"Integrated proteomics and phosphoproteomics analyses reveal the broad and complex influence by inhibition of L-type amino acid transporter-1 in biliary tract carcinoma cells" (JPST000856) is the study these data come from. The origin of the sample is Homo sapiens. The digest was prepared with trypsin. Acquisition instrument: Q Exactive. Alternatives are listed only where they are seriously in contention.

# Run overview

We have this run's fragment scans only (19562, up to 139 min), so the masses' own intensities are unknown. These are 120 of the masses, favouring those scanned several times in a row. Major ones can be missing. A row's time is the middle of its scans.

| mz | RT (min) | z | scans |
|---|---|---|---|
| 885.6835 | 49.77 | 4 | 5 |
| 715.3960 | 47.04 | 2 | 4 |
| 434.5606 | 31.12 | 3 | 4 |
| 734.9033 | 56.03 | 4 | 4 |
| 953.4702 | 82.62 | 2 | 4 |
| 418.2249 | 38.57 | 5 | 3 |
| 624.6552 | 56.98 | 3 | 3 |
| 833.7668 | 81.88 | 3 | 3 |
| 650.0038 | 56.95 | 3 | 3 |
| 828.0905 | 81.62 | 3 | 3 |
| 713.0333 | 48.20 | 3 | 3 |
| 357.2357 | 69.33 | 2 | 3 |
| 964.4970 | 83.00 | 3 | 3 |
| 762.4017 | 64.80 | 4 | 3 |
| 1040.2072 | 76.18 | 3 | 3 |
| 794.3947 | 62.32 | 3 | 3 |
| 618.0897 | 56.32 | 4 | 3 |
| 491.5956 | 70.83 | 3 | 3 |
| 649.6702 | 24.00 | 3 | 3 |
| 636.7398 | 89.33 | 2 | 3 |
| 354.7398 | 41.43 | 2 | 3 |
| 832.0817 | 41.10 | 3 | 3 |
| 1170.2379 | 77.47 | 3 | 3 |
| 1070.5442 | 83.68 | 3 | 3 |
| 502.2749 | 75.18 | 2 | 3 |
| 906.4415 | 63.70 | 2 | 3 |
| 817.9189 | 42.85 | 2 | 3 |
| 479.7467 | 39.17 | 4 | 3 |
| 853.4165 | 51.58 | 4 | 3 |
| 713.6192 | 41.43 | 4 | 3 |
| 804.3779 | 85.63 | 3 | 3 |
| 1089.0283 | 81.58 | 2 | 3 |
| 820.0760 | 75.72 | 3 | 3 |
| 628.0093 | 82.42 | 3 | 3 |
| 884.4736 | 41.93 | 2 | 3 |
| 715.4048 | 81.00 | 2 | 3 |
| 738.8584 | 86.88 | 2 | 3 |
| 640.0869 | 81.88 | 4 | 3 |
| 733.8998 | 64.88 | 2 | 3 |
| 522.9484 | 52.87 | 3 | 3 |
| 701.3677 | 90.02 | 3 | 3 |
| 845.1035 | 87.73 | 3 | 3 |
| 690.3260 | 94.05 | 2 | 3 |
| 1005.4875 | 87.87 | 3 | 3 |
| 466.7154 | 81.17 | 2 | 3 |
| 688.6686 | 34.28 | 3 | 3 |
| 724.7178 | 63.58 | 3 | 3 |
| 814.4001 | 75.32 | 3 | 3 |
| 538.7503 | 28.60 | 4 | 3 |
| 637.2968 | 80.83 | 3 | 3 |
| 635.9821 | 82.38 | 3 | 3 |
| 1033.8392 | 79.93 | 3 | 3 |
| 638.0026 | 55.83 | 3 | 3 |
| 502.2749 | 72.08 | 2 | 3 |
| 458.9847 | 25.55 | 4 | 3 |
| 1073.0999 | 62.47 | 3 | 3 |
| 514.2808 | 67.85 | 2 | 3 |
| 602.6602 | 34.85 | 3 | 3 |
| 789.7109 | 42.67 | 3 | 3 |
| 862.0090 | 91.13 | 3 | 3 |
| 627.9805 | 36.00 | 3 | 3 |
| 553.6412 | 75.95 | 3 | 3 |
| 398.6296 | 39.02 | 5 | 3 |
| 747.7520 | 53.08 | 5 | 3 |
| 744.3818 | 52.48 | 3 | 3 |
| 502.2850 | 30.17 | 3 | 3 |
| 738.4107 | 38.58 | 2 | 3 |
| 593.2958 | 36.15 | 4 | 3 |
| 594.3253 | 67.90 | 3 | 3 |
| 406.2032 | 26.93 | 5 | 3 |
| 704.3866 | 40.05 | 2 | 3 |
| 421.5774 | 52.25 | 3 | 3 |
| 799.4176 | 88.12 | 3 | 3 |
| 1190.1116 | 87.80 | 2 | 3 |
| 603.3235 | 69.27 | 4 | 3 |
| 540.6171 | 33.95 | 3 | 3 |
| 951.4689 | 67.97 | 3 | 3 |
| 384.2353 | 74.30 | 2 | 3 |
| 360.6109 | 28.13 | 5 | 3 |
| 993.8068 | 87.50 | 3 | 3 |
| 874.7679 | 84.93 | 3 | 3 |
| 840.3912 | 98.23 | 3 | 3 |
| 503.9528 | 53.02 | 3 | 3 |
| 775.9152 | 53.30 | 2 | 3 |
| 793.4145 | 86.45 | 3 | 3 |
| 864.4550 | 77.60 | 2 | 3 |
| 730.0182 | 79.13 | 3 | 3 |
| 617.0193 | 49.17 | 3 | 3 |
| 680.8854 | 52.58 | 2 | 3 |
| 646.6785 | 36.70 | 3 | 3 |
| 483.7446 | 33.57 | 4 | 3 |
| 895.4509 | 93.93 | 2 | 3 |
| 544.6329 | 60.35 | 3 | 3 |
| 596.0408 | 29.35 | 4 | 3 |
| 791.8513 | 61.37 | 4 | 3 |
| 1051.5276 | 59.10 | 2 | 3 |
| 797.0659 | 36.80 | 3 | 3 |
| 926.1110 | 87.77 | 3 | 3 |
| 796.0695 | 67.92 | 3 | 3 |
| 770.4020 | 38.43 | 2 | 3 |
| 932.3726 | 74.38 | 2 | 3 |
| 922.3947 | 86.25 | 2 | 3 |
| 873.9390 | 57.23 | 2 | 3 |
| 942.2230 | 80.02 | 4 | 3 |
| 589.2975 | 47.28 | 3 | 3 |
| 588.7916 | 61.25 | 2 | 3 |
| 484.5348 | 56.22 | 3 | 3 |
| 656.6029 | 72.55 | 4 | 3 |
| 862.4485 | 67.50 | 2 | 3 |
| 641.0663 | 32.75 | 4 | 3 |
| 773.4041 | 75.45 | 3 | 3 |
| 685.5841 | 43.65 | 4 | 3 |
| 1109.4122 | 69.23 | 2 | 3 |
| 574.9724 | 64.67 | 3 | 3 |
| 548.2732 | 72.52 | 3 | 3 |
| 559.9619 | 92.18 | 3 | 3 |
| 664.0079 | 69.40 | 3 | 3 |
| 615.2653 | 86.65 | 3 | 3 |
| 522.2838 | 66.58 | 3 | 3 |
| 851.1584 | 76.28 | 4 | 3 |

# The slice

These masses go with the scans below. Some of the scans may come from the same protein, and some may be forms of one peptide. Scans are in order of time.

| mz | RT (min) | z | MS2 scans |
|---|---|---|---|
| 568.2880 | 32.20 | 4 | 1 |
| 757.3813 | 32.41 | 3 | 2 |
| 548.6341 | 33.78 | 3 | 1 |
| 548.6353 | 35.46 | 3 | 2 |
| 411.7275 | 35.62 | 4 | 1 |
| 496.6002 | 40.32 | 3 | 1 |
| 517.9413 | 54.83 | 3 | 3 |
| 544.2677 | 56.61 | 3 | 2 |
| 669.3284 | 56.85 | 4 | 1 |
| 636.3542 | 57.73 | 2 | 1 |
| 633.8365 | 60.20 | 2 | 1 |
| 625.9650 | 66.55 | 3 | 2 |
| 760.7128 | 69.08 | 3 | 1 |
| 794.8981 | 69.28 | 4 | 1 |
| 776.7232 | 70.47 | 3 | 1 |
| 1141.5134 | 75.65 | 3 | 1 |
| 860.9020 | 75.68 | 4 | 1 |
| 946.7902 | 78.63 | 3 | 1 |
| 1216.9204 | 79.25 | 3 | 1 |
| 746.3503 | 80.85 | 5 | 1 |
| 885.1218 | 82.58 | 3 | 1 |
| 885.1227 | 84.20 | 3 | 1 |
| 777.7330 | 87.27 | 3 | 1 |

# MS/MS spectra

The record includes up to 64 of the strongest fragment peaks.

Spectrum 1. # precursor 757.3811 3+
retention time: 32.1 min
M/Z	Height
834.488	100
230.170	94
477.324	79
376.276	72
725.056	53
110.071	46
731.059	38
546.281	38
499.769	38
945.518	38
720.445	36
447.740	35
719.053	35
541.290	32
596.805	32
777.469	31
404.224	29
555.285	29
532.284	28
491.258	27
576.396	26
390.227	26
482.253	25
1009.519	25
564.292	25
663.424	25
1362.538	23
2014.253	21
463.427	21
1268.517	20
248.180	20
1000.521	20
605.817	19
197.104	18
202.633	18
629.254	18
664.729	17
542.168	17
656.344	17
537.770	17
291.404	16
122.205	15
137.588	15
Top candidate: [TMT6plex]-GRASS[Phospho]HSSQTQGGGSVTK[TMT6plex]
Estimated confidence: 60%
Could also be: [TMT6plex]-GRAS[Phospho]SHSSQTQGGGSVTK[TMT6plex] (confidence 30%); [TMT6plex]-GRASSHS[Phospho]SQTQGGGSVTK[TMT6plex] (confidence 5%)
Same sequence; the site is what is uncertain.
Fragments explained for the leading candidate: 376.276 [y1 +K[TMT6plex]] | 477.324 [y2 +T] | 576.396 [y3 +V] | 663.424 [y4 +S] | 720.445 [y5 +G] | 777.469 [y6 +G] | 834.488 [y7 +G] | 945.518 [y8-NH3] | 404.224 [b6-H3PO4++] | 447.740 [b7-H3PO4++] | 491.258 [b8-H3PO4++] | 555.285 [b9-H3PO4++] | 110.071 [immonium H] | 230.170 [cleaved tag]

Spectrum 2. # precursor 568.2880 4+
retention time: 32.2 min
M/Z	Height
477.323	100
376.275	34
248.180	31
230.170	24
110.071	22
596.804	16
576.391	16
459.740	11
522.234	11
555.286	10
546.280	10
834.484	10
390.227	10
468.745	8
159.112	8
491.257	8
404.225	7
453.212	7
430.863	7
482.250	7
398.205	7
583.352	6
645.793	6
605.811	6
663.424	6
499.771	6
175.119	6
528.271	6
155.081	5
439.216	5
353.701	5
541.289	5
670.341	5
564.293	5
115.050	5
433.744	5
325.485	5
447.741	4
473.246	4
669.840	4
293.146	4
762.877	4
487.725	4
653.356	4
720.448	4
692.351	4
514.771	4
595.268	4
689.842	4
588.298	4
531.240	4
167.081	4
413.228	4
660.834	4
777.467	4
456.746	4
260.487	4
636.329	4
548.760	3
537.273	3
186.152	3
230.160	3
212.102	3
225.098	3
Top candidate: [TMT6plex]-GRAS[Phospho]SHSSQTQGGGSVTK[TMT6plex]
Estimated confidence: 55%
Could also be: [TMT6plex]-GRASS[Phospho]HSSQTQGGGSVTK[TMT6plex] (confidence 35%); [TMT6plex]-GRASSHS[Phospho]SQTQGGGSVTK[TMT6plex] (confidence 5%)
Same sequence; the site is what is uncertain.
Fragments explained for the leading candidate: 376.275 [y1 +K[TMT6plex]] | 477.323 [y2 +T] | 576.391 [y3 +V] | 663.424 [y4 +S] | 720.448 [y5 +G] | 777.467 [y6 +G] | 834.484 [y7 +G] | 453.212 [b6++] | 230.160 [y2-H2O++] | 583.352 [b4-H3PO4] | 404.225 [b6-H3PO4++] | 447.741 [b7-H3PO4++] | 487.725 [b7-H2O++] | 491.257 [b8-H3PO4++] | 531.240 [b8-H2O++] | 555.286 [b9-H3PO4++] | 595.268 [b9-H2O++] | 605.811 [b10-H3PO4++] | 645.793 [b10-H2O++] | 669.840 [b11-H3PO4++] | 115.050 [internal GG] | 225.098 [internal SH] | 110.071 [immonium H] | 230.170 [cleaved tag] | 670.341 [b11-H3PO4++ M+1]

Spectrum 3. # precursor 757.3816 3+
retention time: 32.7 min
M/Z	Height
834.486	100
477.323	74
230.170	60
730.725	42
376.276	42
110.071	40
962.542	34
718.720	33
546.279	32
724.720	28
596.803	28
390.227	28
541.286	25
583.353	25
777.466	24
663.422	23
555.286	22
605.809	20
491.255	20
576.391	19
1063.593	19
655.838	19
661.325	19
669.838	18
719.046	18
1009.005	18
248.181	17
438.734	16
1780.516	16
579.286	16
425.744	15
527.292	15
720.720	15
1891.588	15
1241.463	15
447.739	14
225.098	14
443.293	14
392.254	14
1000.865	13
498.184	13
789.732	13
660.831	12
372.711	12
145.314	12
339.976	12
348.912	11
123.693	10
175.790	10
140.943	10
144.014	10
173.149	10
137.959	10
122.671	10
Top candidate: [TMT6plex]-GRASSHS[Phospho]SQTQGGGSVTK[TMT6plex]
Estimated confidence: 40%
Could also be: [TMT6plex]-GRAS[Phospho]SHSSQTQGGGSVTK[TMT6plex] (confidence 35%); [TMT6plex]-GRASS[Phospho]HSSQTQGGGSVTK[TMT6plex] (confidence 20%)
Same sequence; the site is what is uncertain.
Fragments explained for the leading candidate: 376.276 [y1 +K[TMT6plex]] | 477.323 [y2 +T] | 576.391 [y3 +V] | 663.422 [y4 +S] | 777.466 [y6 +GG] | 834.486 [y7 +G] | 962.542 [y8 +Q] | 1063.593 [y9 +T] | 443.293 [b2 +[TMT6plex]-GR] | 583.353 [b4-H2O] | 447.739 [b7-H3PO4++] | 491.255 [b8-H3PO4++] | 555.286 [b9-H3PO4++] | 605.809 [b10-H3PO4++] | 669.838 [b11-H3PO4++] | 724.720 [precursor-H3PO4+++] | 225.098 [internal SH] | 110.071 [immonium H] | 230.170 [cleaved tag]

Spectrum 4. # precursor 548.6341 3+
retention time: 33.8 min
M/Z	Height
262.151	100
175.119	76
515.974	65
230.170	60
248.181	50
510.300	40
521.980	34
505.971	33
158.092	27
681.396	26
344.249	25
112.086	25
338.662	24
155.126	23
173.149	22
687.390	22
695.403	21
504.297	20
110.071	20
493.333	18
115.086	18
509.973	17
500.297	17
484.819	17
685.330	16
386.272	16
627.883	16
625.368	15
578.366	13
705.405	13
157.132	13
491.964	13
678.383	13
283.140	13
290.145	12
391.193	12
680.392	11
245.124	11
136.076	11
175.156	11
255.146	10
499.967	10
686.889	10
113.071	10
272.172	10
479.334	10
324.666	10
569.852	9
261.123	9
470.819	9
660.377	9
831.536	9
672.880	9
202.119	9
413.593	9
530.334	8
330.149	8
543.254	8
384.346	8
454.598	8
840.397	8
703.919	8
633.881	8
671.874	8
Top candidate: [TMT6plex]-RK[TMT6plex]LEST[Phospho]ESR
Estimated confidence: 60%
Could also be: [TMT6plex]-RK[TMT6plex]LES[Phospho]TESR (confidence 40%)
Same sequence; the site is what is uncertain.
Fragments explained for the leading candidate: 175.119 [y1 +R] | 262.151 [y2 +S] | 391.193 [y3 +E] | 386.272 [b1 +[TMT6plex]-R] | 493.333 [b4++ +K[TMT6plex]LE] | 158.092 [y1-NH3] | 245.124 [y2-NH3] | 484.819 [b4-NH3++] | 578.366 [b6-H3PO4++] | 515.974 [precursor-H3PO4+++] | 112.086 [immonium R-NH3] | 230.170 [cleaved tag]

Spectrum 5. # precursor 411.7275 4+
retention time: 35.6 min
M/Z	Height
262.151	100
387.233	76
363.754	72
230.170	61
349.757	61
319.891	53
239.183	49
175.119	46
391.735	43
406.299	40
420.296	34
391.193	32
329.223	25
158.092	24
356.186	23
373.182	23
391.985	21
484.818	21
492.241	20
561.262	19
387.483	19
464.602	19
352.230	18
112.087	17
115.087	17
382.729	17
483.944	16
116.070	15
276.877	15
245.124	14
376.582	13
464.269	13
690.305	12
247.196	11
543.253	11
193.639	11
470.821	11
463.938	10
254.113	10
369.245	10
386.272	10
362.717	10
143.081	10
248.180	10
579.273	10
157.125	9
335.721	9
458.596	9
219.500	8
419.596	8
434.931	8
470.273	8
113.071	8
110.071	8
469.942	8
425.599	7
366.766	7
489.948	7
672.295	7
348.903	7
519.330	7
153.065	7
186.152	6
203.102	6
Top candidate: [TMT6plex]-RK[TMT6plex]LES[Phospho]TESR
Estimated confidence: 95%
Could also be: nothing close
Peaks accounted for: 175.119 [y1 +R] | 262.151 [y2 +S] | 391.193 [y3 +E] | 492.241 [y4 +T] | 386.272 [b1 +[TMT6plex]-R] | 193.639 [b1++] | 329.223 [b4+++ +K[TMT6plex]LE] | 158.092 [y1-NH3] | 245.124 [y2-NH3] | 373.182 [y3-H2O] | 561.262 [y5-H3PO4] | 690.305 [y6-H3PO4] | 363.754 [b2-NH3++] | 420.296 [b3-NH3++] | 484.818 [b4-NH3++] | 387.233 [precursor-H3PO4++++] | 112.087 [immonium R-NH3] | 230.170 [cleaved tag] | 387.483 [precursor-H3PO4++++ M+1]

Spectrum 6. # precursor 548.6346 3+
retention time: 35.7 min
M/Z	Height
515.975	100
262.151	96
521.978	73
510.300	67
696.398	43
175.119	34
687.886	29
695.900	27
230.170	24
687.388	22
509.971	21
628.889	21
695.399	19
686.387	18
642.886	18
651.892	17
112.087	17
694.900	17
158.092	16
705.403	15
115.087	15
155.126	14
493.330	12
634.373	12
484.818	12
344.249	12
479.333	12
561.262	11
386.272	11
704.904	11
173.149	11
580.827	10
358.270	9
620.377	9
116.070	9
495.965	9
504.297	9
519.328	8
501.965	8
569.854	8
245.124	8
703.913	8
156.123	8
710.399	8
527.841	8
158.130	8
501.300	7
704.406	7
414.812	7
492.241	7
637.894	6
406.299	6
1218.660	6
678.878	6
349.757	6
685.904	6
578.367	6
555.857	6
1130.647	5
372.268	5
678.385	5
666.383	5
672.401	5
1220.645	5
Same neutral mass as scan 5, in a different charge state and at about the same time. Shared peaks include that scan's b1, y1, y2 and y4.
Top candidate: [TMT6plex]-RK[TMT6plex]LES[Phospho]TESR
Estimated confidence: 99%
Could also be: nothing close
Peaks accounted for: 175.119 [y1 +R] | 262.151 [y2 +S] | 492.241 [y4 +TE] | 386.272 [b1 +[TMT6plex]-R] | 372.268 [b2++ +K[TMT6plex]] | 493.330 [b4++ +LE] | 158.092 [y1-NH3] | 245.124 [y2-NH3] | 561.262 [y5-H3PO4] | 580.827 [y8-H3PO4++] | 484.818 [b4-NH3++] | 527.841 [b5-H3PO4++] | 578.367 [b6-H3PO4++] | 642.886 [b7-H3PO4++] | 515.975 [precursor-H3PO4+++] | 112.087 [immonium R-NH3] | 230.170 [cleaved tag]

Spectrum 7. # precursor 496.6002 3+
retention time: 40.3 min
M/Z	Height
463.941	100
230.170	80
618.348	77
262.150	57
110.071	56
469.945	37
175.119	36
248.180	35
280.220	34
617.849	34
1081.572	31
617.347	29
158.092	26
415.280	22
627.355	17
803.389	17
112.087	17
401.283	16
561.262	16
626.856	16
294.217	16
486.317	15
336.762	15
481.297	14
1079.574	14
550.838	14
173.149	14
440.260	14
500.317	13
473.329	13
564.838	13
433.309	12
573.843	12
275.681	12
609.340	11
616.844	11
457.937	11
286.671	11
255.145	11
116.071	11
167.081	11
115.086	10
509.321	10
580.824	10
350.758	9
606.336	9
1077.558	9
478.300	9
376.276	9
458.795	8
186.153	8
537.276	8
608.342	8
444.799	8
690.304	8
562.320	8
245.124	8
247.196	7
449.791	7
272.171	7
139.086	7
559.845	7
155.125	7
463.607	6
Compared with scan 6, this peptide measures about 156.10 Da lighter. The peaks in common include scan 6's y1 and y2. Moved by the same mass, divided by the ion's charge: that scan's b2++ to 294.217 (b1++ here), b4++ to 415.280 (b3++ here).
Top candidate: [TMT6plex]-K[TMT6plex]LEST[Phospho]ESR
Estimated confidence: 50%
Could also be: [TMT6plex]-K[TMT6plex]LES[Phospho]TESR (confidence 45%)
Same sequence; the site is what is uncertain.
Fragments explained for the leading candidate: 175.119 [y1 +R] | 262.150 [y2 +S] | 294.217 [b1++ +[TMT6plex]-K[TMT6plex]] | 350.758 [b2++ +L] | 415.280 [b3++ +E] | 458.795 [b4++ +S] | 158.092 [y1-NH3] | 245.124 [y2-NH3] | 561.262 [y5-H3PO4] | 690.304 [y6-H3PO4] | 803.389 [y7-H3PO4] | 449.791 [b4-H2O++] | 500.317 [b5-H3PO4++] | 564.838 [b6-H3PO4++] | 463.941 [precursor-H3PO4+++] | 112.087 [immonium R-NH3] | 230.170 [cleaved tag]

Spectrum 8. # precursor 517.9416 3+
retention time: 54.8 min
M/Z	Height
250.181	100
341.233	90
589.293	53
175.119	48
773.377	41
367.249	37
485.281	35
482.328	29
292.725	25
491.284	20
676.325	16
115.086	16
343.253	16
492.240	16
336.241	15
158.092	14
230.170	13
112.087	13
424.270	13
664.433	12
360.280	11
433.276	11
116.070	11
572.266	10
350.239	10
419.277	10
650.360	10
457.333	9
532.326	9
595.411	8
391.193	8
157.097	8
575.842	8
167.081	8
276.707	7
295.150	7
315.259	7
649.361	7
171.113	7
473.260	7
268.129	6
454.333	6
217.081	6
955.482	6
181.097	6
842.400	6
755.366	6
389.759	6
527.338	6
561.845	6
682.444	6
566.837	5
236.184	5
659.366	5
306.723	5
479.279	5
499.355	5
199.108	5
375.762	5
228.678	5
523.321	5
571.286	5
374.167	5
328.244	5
Top candidate: [TMT6plex]-LRLS[Phospho]PSPTSQR via the M+1 peak
Estimated confidence: 30%
Could also be: [TMT6plex]-LRLSPSPTS[Phospho]Q[Deamidated]R (confidence 20%)
Fragments explained for the leading candidate: 175.119 [y1 +R] | 343.253 [b1 +[TMT6plex]-L] | 499.355 [b2 +R] | 250.181 [b2++] | 306.723 [b3++ +L] | 158.092 [y1-NH3] | 571.286 [y5-NH3] | 755.366 [y7-NH3] | 482.328 [b2-NH3] | 595.411 [b3-NH3] | 341.233 [b4-H3PO4++] | 389.759 [b5-H3PO4++] | 433.276 [b6-H3PO4++] | 473.260 [b6-H2O++] | 532.326 [b8-H3PO4++] | 575.842 [b9-H3PO4++] | 315.259 [a1] | 171.113 [internal PT-CO] | 181.097 [internal PT-H2O] | 199.108 [internal PT] | 112.087 [immonium R-NH3] | 230.170 [cleaved tag]

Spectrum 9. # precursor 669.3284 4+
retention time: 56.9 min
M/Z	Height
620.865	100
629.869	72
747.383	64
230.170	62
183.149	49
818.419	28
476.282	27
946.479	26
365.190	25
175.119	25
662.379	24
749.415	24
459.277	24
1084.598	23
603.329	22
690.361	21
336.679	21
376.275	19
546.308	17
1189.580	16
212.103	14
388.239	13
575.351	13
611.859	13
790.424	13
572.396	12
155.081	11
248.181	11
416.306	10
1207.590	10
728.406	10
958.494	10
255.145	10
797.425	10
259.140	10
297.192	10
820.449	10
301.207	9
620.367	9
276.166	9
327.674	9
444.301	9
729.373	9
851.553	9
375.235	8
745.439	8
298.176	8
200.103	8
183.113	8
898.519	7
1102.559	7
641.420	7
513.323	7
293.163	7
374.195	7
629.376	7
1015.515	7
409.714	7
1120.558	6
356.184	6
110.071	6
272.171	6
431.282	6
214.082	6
Top candidate: [TMT6plex]-ASASGSGAQVGGPISSGSS[Phospho]ASSVTVTR
Estimated confidence: 45%
Could also be: [TMT6plex]-ASASGSGAQVGGPISSGS[Phospho]SASSVTVTR (confidence 30%); [TMT6plex]-ASASGSGAQVGGPISS[Phospho]GSSASSVTVTR (confidence 15%); [TMT6plex]-ASASGSGAQVGGPIS[Phospho]SGSSASSVTVTR (confidence 5%)
Same sequence; the site is what is uncertain.
Fragments explained for the leading candidate: 175.119 [y1 +R] | 276.166 [y2 +T] | 375.235 [y3 +V] | 476.282 [y4 +T] | 575.351 [y5 +V] | 662.379 [y6 +S] | 749.415 [y7 +S] | 820.449 [y8 +A] | 301.207 [b1 +[TMT6plex]-A] | 388.239 [b2 +S] | 459.277 [b3 +A] | 546.308 [b4 +S] | 603.329 [b5 +G] | 690.361 [b6 +S] | 747.383 [b7 +G] | 818.419 [b8 +A] | 946.479 [b9 +Q] | 1102.559 [b11 +VG] | 259.140 [y2-NH3] | 1120.558 [y12-H3PO4] | 1207.590 [y13-H3PO4] | 729.373 [b7-H2O] | 431.282 [a3] | 790.424 [a8] | 212.103 [internal GGP] | 298.176 [internal PIS] | 230.170 [cleaved tag]

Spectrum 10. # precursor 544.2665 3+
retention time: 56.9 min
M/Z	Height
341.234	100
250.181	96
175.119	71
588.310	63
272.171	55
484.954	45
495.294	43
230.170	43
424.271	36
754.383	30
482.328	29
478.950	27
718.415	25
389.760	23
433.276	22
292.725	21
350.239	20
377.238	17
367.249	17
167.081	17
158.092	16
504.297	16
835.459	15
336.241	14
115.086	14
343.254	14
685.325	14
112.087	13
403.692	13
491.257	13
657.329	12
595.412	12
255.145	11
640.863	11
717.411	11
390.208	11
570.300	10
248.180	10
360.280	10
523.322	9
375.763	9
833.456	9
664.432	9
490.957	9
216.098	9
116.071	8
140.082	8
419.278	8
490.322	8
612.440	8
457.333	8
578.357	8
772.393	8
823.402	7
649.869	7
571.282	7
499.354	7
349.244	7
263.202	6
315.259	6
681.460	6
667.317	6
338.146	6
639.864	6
Top candidate: [TMT6plex]-LRLS[Phospho]PS[Phospho]PTSQR
Estimated confidence: 95%
Could also be: nothing close
Peaks accounted for: 175.119 [y1 +R] | 390.208 [y3 +SQ] | 491.257 [y4 +T] | 588.310 [y5 +P] | 343.254 [b1 +[TMT6plex]-L] | 499.354 [b2 +R] | 250.181 [b2++] | 612.440 [b3 +L] | 158.092 [y1-NH3] | 570.300 [y5-H2O] | 571.282 [y5-NH3] | 657.329 [y6-H3PO4] | 754.383 [y7-H3PO4] | 482.328 [b2-NH3] | 595.412 [b3-NH3] | 681.460 [b4-H3PO4] | 341.234 [b4-H3PO4++] | 389.760 [b5-H3PO4++] | 315.259 [a1] | 216.098 [internal SQ] | 112.087 [immonium R-NH3] | 230.170 [cleaved tag]

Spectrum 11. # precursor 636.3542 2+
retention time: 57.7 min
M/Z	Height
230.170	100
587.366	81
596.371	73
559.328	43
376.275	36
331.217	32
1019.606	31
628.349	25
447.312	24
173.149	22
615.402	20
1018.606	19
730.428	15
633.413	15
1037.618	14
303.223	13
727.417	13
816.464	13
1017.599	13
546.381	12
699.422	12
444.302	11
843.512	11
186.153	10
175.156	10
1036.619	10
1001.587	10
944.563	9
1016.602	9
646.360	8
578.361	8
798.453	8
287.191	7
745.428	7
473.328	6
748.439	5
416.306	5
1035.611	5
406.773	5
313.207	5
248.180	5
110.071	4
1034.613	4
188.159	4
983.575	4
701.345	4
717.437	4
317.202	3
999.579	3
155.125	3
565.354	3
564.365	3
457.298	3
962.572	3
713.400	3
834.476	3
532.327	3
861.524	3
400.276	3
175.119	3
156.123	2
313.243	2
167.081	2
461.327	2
Top candidate: [TMT6plex]-TLDS[Phospho]VAK[TMT6plex]
Estimated confidence: 99%
Could also be: nothing close
Peaks accounted for: 376.275 [y1 +K[TMT6plex]] | 447.312 [y2 +A] | 546.381 [y3 +V] | 331.217 [b1 +[TMT6plex]-T] | 444.302 [b2 +L] | 559.328 [b3 +D] | 615.402 [y4-H3PO4] | 730.428 [y5-H3PO4] | 843.512 [y6-H3PO4] | 628.349 [b4-H3PO4] | 727.417 [b5-H3PO4] | 798.453 [b6-H3PO4] | 303.223 [a1] | 416.306 [a2] | 587.366 [precursor-H3PO4++] | 230.170 [cleaved tag]

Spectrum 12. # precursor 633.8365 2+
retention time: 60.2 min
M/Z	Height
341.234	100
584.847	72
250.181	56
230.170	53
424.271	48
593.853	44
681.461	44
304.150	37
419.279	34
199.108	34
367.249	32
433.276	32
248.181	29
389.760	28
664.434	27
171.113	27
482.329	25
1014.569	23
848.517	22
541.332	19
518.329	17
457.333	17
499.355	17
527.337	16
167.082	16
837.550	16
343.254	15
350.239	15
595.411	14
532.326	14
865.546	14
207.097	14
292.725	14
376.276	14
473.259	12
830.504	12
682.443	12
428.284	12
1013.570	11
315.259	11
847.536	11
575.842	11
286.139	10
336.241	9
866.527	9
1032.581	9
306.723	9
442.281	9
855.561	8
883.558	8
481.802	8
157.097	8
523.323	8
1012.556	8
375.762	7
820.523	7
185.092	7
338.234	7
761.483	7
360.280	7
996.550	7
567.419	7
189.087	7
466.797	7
Top candidate: [TMT6plex]-LRLS[Phospho]PSPTS
Estimated confidence: 60%
Could also be: [TMT6plex]-LRLSPS[Phospho]PTS (confidence 40%)
Same sequence; the site is what is uncertain.
Fragments explained for the leading candidate: 207.097 [y2 +TS] | 304.150 [y3 +P] | 343.254 [b1 +[TMT6plex]-L] | 499.355 [b2 +R] | 189.087 [y2-H2O] | 286.139 [y3-H2O] | 482.329 [b2-NH3] | 595.411 [b3-NH3] | 681.461 [b4-H3PO4] | 341.234 [b4-H3PO4++] | 389.760 [b5-H3PO4++] | 865.546 [b6-H3PO4] | 433.276 [b6-H3PO4++] | 473.259 [b6-H2O++] | 481.802 [b7-H3PO4++] | 532.326 [b8-H3PO4++] | 315.259 [a1] | 584.847 [precursor-H3PO4++] | 230.170 [cleaved tag]

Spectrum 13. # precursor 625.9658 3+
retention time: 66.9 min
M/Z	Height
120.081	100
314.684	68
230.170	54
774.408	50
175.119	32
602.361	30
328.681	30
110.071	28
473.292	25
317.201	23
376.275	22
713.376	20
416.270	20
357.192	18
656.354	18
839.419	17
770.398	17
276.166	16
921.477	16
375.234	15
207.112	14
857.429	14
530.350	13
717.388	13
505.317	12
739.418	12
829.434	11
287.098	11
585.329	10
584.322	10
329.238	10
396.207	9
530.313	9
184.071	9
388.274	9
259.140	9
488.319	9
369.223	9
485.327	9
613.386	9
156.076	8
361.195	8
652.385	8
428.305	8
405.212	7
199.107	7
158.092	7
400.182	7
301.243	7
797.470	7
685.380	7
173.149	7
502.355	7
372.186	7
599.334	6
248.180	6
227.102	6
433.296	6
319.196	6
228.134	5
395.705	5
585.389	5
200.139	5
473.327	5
Top candidate: [TMT6plex]-SVGGS[Phospho]GGGSFGDNLVTR
Estimated confidence: 99%
Could also be: nothing close
Peaks accounted for: 175.119 [y1 +R] | 276.166 [y2 +T] | 375.234 [y3 +V] | 488.319 [y4 +L] | 602.361 [y5 +N] | 717.388 [y6 +D] | 774.408 [y7 +G] | 921.477 [y8 +F] | 317.201 [b1 +[TMT6plex]-S] | 416.270 [b2 +V] | 473.292 [b3 +G] | 530.313 [b4 +G] | 158.092 [y1-NH3] | 259.140 [y2-NH3] | 585.329 [y5-NH3] | 599.334 [b5-H3PO4] | 656.354 [b6-H3PO4] | 713.376 [b7-H3PO4] | 770.398 [b8-H3PO4] | 857.429 [b9-H3PO4] | 388.274 [a2] | 200.139 [internal NL-CO] | 228.134 [internal NL] | 287.098 [internal GDN] | 400.182 [internal GDNL] | 120.081 [immonium F] | 230.170 [cleaved tag]

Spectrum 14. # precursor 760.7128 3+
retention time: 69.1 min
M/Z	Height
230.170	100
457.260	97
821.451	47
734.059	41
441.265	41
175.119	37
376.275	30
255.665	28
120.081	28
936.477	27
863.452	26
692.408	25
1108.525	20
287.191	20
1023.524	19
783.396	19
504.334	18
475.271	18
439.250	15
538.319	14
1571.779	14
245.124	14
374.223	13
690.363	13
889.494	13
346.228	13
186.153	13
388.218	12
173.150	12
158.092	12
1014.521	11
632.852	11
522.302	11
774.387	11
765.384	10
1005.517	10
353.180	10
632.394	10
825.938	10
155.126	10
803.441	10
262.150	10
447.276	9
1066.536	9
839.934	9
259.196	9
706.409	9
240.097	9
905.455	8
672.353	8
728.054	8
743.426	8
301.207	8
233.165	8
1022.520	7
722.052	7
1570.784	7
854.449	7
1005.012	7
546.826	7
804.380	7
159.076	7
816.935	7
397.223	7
Top candidate: [TMT6plex]-GST[Phospho]PYK[TMT6plex]GDDEGIFISR
Estimated confidence: 90%
Could also be: [TMT6plex]-GSTPY[Phospho]K[TMT6plex]GDDEGIFISR (confidence 5%)
Same sequence; the site is what is uncertain.
Fragments explained for the leading candidate: 175.119 [y1 +R] | 262.150 [y2 +S] | 522.302 [y4 +FI] | 692.408 [y6 +GI] | 821.451 [y7 +E] | 936.477 [y8 +D] | 1108.525 [y10 +GD] | 863.452 [y13++ +PYK[TMT6plex]] | 287.191 [b1 +[TMT6plex]-G] | 374.223 [b2 +S] | 158.092 [y1-NH3] | 245.124 [y2-NH3] | 803.441 [y7-H2O] | 854.449 [y13-H2O++] | 457.260 [b3-H3PO4] | 774.387 [b11-H3PO4++] | 259.196 [a1] | 346.228 [a2] | 728.054 [precursor-H3PO4+++] | 905.455 [internal PYK[TMT6plex]GDD] | 120.081 [immonium F] | 230.170 [cleaved tag]

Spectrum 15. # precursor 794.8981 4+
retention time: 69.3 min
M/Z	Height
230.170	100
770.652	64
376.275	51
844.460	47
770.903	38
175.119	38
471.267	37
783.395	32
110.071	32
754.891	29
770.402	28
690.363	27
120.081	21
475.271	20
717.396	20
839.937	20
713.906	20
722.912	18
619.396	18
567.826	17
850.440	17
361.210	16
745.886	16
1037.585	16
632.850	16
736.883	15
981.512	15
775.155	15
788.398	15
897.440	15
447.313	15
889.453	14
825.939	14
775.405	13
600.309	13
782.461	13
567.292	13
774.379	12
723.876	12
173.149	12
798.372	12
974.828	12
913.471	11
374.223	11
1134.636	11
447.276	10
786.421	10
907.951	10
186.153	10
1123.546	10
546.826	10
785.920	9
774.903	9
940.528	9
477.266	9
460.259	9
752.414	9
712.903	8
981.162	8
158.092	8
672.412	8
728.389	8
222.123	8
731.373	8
Top candidate: [TMT6plex]-GSTPYK[TMT6plex]GDDEGIFISRVS[Phospho]EEGPAAR
Estimated confidence: 98%
Could also be: nothing close
Peaks accounted for: 175.119 [y1 +R] | 471.267 [y5] | 600.309 [y6 +E] | 374.223 [b2 +[TMT6plex]-GS] | 475.271 [b3 +T] | 546.826 [b6++ +PYK[TMT6plex]] | 632.850 [b8++ +GD] | 690.363 [b9++ +D] | 754.891 [b10++ +E] | 783.395 [b11++ +G] | 839.937 [b12++ +I] | 913.471 [b13++ +F] | 158.092 [y1-NH3] | 798.372 [y8-H3PO4] | 897.440 [y9-H3PO4] | 785.920 [y15-H3PO4++] | 850.440 [y16-H3PO4++] | 907.951 [y17-H3PO4++] | 745.886 [b10-H2O++] | 447.276 [a3] | 770.402 [precursor-H3PO4++++] | 120.081 [immonium F] | 230.170 [cleaved tag] | 770.652 [precursor-H3PO4++++ M+1] | 770.903 [precursor-H3PO4++++ M+2] | 786.421 [y15-H3PO4++ M+1]

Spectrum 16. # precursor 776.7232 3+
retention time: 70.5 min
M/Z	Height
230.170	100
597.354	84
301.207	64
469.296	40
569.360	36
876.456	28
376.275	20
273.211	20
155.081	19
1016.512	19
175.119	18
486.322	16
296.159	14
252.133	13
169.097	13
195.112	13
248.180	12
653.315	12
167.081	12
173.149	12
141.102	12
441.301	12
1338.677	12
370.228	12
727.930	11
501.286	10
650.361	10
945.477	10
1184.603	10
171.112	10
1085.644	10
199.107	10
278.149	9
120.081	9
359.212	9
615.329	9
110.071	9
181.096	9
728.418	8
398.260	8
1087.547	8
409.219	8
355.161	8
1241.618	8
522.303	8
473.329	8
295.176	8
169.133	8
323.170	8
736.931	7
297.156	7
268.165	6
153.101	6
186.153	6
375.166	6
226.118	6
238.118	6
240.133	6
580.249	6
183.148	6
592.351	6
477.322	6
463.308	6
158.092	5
Top candidate: [TMT6plex]-APAQPPTPGPAAS[Phospho]PEQLSFR
Estimated confidence: 99%
Could also be: nothing close
Peaks accounted for: 175.119 [y1 +R] | 409.219 [y3 +SF] | 522.303 [y4 +L] | 650.361 [y5 +Q] | 876.456 [y7 +PE] | 301.207 [b1 +[TMT6plex]-A] | 398.260 [b2 +P] | 469.296 [b3 +A] | 597.354 [b4 +Q] | 158.092 [y1-NH3] | 945.477 [y8-H3PO4] | 1016.512 [y9-H3PO4] | 1087.547 [y10-H3PO4] | 1184.603 [y11-H3PO4] | 1241.618 [y12-H3PO4] | 1338.677 [y13-H3PO4] | 273.211 [a1] | 441.301 [a3] | 569.360 [a4] | 141.102 [internal PA-CO] | 155.081 [internal PG] | 169.097 [internal PA] | 171.112 [internal PT-CO] | 181.096 [internal PT-H2O] | 195.112 [internal PP] | 199.107 [internal PT] | 226.118 [internal QP] | 240.133 [internal PAA] | 252.133 [internal PGP] | 278.149 [internal PPT-H2O] | 296.159 [internal PPT] | 297.156 [internal PAQ] | 323.170 [internal QPP] | 355.161 [internal PEQ] | 120.081 [immonium F] | 230.170 [cleaved tag]

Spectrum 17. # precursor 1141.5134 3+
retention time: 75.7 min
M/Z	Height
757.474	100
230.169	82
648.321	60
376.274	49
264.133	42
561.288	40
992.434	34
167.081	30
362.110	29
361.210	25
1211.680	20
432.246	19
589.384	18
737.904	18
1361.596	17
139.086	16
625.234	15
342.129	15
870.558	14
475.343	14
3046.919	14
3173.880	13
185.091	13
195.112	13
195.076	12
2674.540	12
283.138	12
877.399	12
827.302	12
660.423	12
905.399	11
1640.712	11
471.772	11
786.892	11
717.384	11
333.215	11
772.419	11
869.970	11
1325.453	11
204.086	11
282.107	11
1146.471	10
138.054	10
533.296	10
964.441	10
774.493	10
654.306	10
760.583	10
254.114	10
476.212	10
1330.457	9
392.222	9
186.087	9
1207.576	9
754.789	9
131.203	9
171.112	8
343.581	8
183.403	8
Top candidate: [TMT6plex]-MAESPC[Carbamidomethyl]SPSGQQPPS[Phospho]PPS[Phospho]PDELPANVK[TMT6plex]
Estimated confidence: 85%
Could also be: nothing close
Peaks accounted for: 376.274 [y1 +K[TMT6plex]] | 475.343 [y2 +V] | 589.384 [y3 +N] | 660.423 [y4 +A] | 757.474 [y5 +P] | 870.558 [y6 +L] | 1211.680 [y9 +PDE] | 786.892 [y12++ +PPS[Phospho]] | 361.210 [b1 +[TMT6plex]-M] | 432.246 [b2 +A] | 561.288 [b3 +E] | 648.321 [b4 +S] | 905.399 [b6 +PC[Carbamidomethyl]] | 992.434 [b7 +S] | 1361.596 [b11] | 737.904 [y12-H3PO4++] | 333.215 [a1] | 533.296 [a3] | 964.441 [a7] | 167.081 [internal SP-H2O] | 185.091 [internal SP] | 186.087 [internal GQ] | 195.112 [internal PP] | 283.138 [internal PAN] | 342.129 [internal PDE] | 362.110 [internal PPS[Phospho]] | 230.169 [cleaved tag]

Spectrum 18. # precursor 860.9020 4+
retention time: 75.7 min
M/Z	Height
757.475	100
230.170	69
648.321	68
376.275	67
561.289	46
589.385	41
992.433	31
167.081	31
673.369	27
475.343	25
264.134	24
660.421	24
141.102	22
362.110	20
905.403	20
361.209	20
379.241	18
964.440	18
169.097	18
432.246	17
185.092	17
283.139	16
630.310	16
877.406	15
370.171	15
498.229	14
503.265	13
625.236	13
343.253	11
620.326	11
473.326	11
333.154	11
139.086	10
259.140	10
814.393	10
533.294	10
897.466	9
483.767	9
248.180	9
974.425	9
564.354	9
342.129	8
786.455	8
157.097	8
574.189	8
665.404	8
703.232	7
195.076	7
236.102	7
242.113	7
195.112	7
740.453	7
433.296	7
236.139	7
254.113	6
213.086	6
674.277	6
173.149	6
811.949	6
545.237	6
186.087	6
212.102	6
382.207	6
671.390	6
Top candidate: [TMT6plex]-MAES[Phospho]PC[Carbamidomethyl]S[Phospho]PSGQQPPSPPSP[Oxidation]DELPANVK[TMT6plex] via the M+2 peak
Estimated confidence: 15%
Could also be: [TMT6plex]-MAES[Phospho]P[Oxidation]C[Carbamidomethyl]S[Phospho]PSGQQPPSPPSPDELPANVK[TMT6plex] via the M+2 peak (confidence 15%); [TMT6plex]-MAES[Phospho]PC[Carbamidomethyl]S[Phospho]P[Oxidation]SGQQPPSPPSPDELPANVK[TMT6plex] via the M+2 peak (confidence 15%); [TMT6plex]-MAES[Phospho]PC[Carbamidomethyl]S[Phospho]PSGQQP[Oxidation]PSPPSPDELPANVK[TMT6plex] via the M+2 peak (confidence 10%)
Same sequence; the site is what is uncertain.
Fragments explained for the leading candidate: 376.275 [y1 +K[TMT6plex]] | 475.343 [y2 +V] | 589.385 [y3 +N] | 660.421 [y4 +A] | 757.475 [y5 +P] | 379.241 [y5++] | 361.209 [b1 +[TMT6plex]-M] | 432.246 [b2 +A] | 561.289 [b3 +E] | 740.453 [y5-NH3] | 630.310 [b4-H3PO4] | 533.294 [a3] | 242.113 [internal PSG] | 283.139 [internal PAN] | 370.171 [internal PSGQ] | 382.207 [internal PANV] | 498.229 [internal PSGQQ] | 230.170 [cleaved tag]

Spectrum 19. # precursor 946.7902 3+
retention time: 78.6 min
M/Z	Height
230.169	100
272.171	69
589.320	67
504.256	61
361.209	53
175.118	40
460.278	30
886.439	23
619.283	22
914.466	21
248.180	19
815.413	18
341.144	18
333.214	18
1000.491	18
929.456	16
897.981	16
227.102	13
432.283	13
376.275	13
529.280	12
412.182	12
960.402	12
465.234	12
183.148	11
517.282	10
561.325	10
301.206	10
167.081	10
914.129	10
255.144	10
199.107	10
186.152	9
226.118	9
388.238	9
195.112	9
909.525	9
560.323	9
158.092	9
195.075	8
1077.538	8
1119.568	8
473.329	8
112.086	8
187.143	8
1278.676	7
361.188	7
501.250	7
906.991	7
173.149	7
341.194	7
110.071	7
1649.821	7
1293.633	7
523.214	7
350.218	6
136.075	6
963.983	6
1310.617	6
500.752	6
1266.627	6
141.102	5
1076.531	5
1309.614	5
Top candidate: [TMT6plex]-MVEPENAVTITPLRPEDDYS[Phospho]PR
Estimated confidence: 99%
Could also be: nothing close
Peaks accounted for: 175.118 [y1 +R] | 272.171 [y2 +P] | 361.209 [b1 +[TMT6plex]-M] | 460.278 [b2 +V] | 589.320 [b3 +E] | 815.413 [b5 +PE] | 929.456 [b6 +N] | 1000.491 [b7 +A] | 158.092 [y1-NH3] | 255.144 [y2-NH3] | 341.194 [y3-H3PO4] | 504.256 [y4-H3PO4] | 619.283 [y5-H3PO4] | 960.402 [y8-H3PO4] | 1076.531 [y19-H3PO4++] | 333.214 [a1] | 432.283 [a2] | 561.325 [a3] | 914.129 [precursor-H3PO4+++] | 199.107 [internal TP] | 227.102 [internal EP] | 341.144 [internal PEN] | 412.182 [internal PENA] | 112.086 [immonium R-NH3] | 136.075 [immonium Y] | 230.169 [cleaved tag] | 914.466 [precursor-H3PO4+++ M+1]

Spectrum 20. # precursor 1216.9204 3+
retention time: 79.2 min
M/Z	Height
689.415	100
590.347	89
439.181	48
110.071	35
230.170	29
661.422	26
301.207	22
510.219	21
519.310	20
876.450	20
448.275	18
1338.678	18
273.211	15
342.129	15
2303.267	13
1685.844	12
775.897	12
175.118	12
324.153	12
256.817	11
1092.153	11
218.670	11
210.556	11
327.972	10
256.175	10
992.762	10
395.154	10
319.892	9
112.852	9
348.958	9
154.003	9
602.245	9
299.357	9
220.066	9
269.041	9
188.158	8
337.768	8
Top candidate: [TMT6plex]-AFAAVPTSHPPEDAPAQPPTPGPAAS[Phospho]PEQLSFR via the M+1 peak
Estimated confidence: 80%
Could also be: [TMT6plex]-AFAAVPTS[Phospho]HPPEDAPAQPPTPGPAASPEQLSFR via the M+1 peak (confidence 5%)
Same sequence; the site is what is uncertain.
Fragments explained for the leading candidate: 175.118 [y1 +R] | 876.450 [y7] | 301.207 [b1 +[TMT6plex]-A] | 448.275 [b2 +F] | 519.310 [b3 +A] | 590.347 [b4 +A] | 689.415 [b5 +V] | 1338.678 [y13-H3PO4] | 273.211 [a1] | 661.422 [a5] | 324.153 [internal PPE] | 342.129 [internal PED] | 439.181 [internal PPED] | 510.219 [internal PPEDA] | 110.071 [immonium H] | 230.170 [cleaved tag]

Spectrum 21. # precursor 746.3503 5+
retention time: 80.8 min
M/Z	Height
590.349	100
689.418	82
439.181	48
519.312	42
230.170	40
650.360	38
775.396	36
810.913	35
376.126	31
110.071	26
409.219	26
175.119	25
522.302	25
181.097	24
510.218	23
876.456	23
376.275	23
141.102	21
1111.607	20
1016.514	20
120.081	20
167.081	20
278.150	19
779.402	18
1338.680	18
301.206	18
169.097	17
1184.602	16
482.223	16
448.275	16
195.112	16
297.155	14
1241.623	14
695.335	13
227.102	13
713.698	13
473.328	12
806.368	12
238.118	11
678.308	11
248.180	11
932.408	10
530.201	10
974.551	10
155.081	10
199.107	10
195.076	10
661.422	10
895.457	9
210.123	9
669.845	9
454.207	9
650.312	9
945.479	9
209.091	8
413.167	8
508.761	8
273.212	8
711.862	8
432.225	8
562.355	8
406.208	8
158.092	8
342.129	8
Relative to scan 16, this peptide measures about 1399.57 Da heavier. Shared peaks include scan 16's b1, y1, y3, y4, y5 and y7.
Top candidate: [TMT6plex]-AFAAVPTSHPPEDAPAQPPT[Phospho]PGPAAS[Phospho]PEQLSFR
Estimated confidence: 99%
Could also be: nothing close
Peaks accounted for: 175.119 [y1 +R] | 409.219 [y3 +SF] | 522.302 [y4 +L] | 650.360 [y5 +Q] | 779.402 [y6 +E] | 876.456 [y7 +P] | 301.206 [b1 +[TMT6plex]-A] | 448.275 [b2 +F] | 519.312 [b3 +A] | 590.349 [b4 +A] | 689.418 [b5 +V] | 974.551 [b8 +PTS] | 1111.607 [b9 +H] | 775.396 [b13++] | 810.913 [b14++ +A] | 158.092 [y1-NH3] | 945.479 [y8-H3PO4] | 1016.514 [y9-H3PO4] | 508.761 [y9-H3PO4++] | 1184.602 [y11-H3PO4] | 1241.623 [y12-H3PO4] | 1338.680 [y13-H3PO4] | 669.845 [y13-H3PO4++] | 273.212 [a1] | 562.355 [a4] | 661.422 [a5] | 141.102 [internal AP-CO] | 155.081 [internal PG] | 169.097 [internal AP] | 181.097 [internal PT-H2O] | 195.112 [internal PP] | 199.107 [internal PT] | 209.091 [internal PE-H2O] | 227.102 [internal PE] | 297.155 [internal PAQ] | 342.129 [internal PED] | 376.126 [internal PPT[Phospho]] | 413.167 [internal PEDA] | 439.181 [internal PPED] | 510.218 [internal PPEDA] | 530.201 [internal PPT[Phospho]PG] | 110.071 [immonium H] | 120.081 [immonium F] | 230.170 [cleaved tag]

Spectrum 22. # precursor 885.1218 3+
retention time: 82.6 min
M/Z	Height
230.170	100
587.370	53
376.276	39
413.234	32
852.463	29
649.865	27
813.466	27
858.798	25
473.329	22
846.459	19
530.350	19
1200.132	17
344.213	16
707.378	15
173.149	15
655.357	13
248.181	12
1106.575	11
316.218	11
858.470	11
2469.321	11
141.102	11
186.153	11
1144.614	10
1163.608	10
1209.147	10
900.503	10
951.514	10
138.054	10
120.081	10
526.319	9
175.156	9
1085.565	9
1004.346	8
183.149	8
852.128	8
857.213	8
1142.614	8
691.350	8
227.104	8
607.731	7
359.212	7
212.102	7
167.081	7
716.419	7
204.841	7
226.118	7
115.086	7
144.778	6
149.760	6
Top candidate: [TMT6plex]-NS[Phospho]LESISSIDRELSPEGPGK[TMT6plex]
Estimated confidence: 95%
Could also be: nothing close
Peaks accounted for: 376.276 [y1 +K[TMT6plex]] | 530.350 [y3 +PG] | 587.370 [y4 +G] | 716.419 [y5 +E] | 813.466 [y6 +P] | 900.503 [y7 +S] | 1142.614 [y9 +EL] | 649.865 [y10++ +R] | 707.378 [y11++ +D] | 344.213 [b1 +[TMT6plex]-N] | 1106.575 [y19-H3PO4++] | 413.234 [b2-H3PO4] | 526.319 [b3-H3PO4] | 655.357 [b4-H3PO4] | 316.218 [a1] | 852.463 [precursor-H3PO4+++] | 212.102 [internal GPG] | 227.104 [internal PE] | 230.170 [cleaved tag]

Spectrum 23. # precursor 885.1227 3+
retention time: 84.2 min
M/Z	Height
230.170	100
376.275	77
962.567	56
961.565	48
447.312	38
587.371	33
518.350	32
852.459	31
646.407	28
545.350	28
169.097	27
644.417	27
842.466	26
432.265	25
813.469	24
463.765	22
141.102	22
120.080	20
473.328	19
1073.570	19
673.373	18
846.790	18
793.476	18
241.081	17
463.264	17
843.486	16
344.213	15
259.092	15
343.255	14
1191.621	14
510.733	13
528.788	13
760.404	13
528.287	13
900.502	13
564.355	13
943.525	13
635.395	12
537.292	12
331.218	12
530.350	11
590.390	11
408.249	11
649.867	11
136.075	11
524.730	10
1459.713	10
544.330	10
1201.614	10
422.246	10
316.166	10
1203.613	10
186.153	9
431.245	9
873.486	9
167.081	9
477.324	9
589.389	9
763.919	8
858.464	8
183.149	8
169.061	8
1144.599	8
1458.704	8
Same precursor as scan 22, but 2 min later. A modification may sit on another residue here, which would move the fragments between the two sites. The peaks in common include that scan's b1, y1, y3, y4, y6, y7 and y10++.
Top candidate: [TMT6plex]-NSLESISS[Phospho]IDRELSPEGPGK[TMT6plex]
Estimated confidence: 50%
Could also be: [TMT6plex]-NSLESIS[Phospho]SIDRELSPEGPGK[TMT6plex] (confidence 45%)
Same sequence; the site is what is uncertain.
Fragments explained for the leading candidate: 376.275 [y1 +K[TMT6plex]] | 530.350 [y3 +PG] | 587.371 [y4 +G] | 813.469 [y6 +PE] | 900.502 [y7 +S] | 649.867 [y10++ +REL] | 763.919 [y12++ +ID] | 344.213 [b1 +[TMT6plex]-N] | 431.245 [b2 +S] | 544.330 [b3 +L] | 673.373 [b4 +E] | 760.404 [b5 +S] | 873.486 [b6 +I] | 852.459 [precursor-H3PO4+++] | 230.170 [cleaved tag]

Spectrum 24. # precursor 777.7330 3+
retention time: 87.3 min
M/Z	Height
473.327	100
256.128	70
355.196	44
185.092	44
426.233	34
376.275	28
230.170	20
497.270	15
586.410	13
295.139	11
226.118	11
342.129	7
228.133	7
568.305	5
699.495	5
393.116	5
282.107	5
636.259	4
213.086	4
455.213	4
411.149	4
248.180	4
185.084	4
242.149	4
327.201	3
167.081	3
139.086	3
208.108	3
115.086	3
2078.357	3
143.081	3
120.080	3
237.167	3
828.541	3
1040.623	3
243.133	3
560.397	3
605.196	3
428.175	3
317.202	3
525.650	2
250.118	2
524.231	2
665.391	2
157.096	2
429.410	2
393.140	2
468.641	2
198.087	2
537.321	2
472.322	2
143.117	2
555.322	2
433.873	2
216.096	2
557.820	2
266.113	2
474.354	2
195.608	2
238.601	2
Top candidate: not identified

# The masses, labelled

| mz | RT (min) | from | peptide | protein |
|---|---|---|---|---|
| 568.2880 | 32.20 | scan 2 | [TMT6plex]-GRAS[Phospho]SHSSQTQGGGSVTK[TMT6plex] (site uncertain) | LMNA |
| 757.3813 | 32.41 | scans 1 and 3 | [TMT6plex]-GRASS[Phospho]HSSQTQGGGSVTK[TMT6plex] (site uncertain) | LMNA |
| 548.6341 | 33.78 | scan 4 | [TMT6plex]-RK[TMT6plex]LEST[Phospho]ESR (site uncertain) | LMNA |
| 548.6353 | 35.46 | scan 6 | [TMT6plex]-RK[TMT6plex]LES[Phospho]TESR | LMNA |
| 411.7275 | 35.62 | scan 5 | [TMT6plex]-RK[TMT6plex]LES[Phospho]TESR | LMNA |
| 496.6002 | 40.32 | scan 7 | [TMT6plex]-K[TMT6plex]LEST[Phospho]ESR (site uncertain) | LMNA |
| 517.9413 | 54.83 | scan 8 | [TMT6plex]-LRLS[Phospho]PSPTSQR via the M+1 peak (only a guess) | LMNA, if the peptide is right |
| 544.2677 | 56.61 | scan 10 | [TMT6plex]-LRLS[Phospho]PS[Phospho]PTSQR | LMNA |
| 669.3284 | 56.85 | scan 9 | [TMT6plex]-ASASGSGAQVGGPISSGSS[Phospho]ASSVTVTR (site uncertain) | LMNA |
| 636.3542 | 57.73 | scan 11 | [TMT6plex]-TLDS[Phospho]VAK[TMT6plex] | LMNA |
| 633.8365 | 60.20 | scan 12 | [TMT6plex]-LRLS[Phospho]PSPTS (site uncertain) | LMNA |
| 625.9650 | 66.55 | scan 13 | [TMT6plex]-SVGGS[Phospho]GGGSFGDNLVTR | LMNA |
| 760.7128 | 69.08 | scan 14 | [TMT6plex]-GST[Phospho]PYK[TMT6plex]GDDEGIFISR (site uncertain) | SCRIB |
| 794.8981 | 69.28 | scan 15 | [TMT6plex]-GSTPYK[TMT6plex]GDDEGIFISRVS[Phospho]EEGPAAR | SCRIB |
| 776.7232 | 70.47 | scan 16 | [TMT6plex]-APAQPPTPGPAAS[Phospho]PEQLSFR | SCRIB |
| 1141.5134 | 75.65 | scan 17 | [TMT6plex]-MAESPC[Carbamidomethyl]SPSGQQPPS[Phospho]PPS[Phospho]PDELPANVK[TMT6plex] | SCRIB |
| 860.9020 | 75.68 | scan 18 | [TMT6plex]-MAES[Phospho]PC[Carbamidomethyl]S[Phospho]PSGQQPPSPPSP[Oxidation]DELPANVK[TMT6plex] via the M+2 peak (only a guess) | SCRIB, if the peptide is right |
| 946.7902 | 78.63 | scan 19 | [TMT6plex]-MVEPENAVTITPLRPEDDYS[Phospho]PR | SCRIB |
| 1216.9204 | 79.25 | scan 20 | [TMT6plex]-AFAAVPTSHPPEDAPAQPPTPGPAAS[Phospho]PEQLSFR via the M+1 peak (site uncertain) | SCRIB |
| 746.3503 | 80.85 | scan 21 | [TMT6plex]-AFAAVPTSHPPEDAPAQPPT[Phospho]PGPAAS[Phospho]PEQLSFR | SCRIB |
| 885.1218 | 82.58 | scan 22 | [TMT6plex]-NS[Phospho]LESISSIDRELSPEGPGK[TMT6plex] | SCRIB |
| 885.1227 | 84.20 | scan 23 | [TMT6plex]-NSLESISS[Phospho]IDRELSPEGPGK[TMT6plex] (site uncertain) | SCRIB |
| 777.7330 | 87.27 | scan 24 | unknown | - |

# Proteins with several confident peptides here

- Scans 1, 2, 3, 4, 5, 6, 7, 9, 10, 11, 12 and 13: 8 peptides of Prelamin-A/C (LMNA, P02545). These scans cover residues 91-97, 387-397, 400-417, 419-427, 598-624 and 628-644 of its 664 residues. Scan 8 may belong here too.
- Scans 14, 15, 16, 17, 19, 20, 21, 22 and 23: 7 peptides of Protein scribble homolog (SCRIB, Q14160). These scans cover residues 747-771, 816-837, 1219-1238, 1292-1318 and 1323-1355 of its 1655 residues. Scan 18 may belong here too.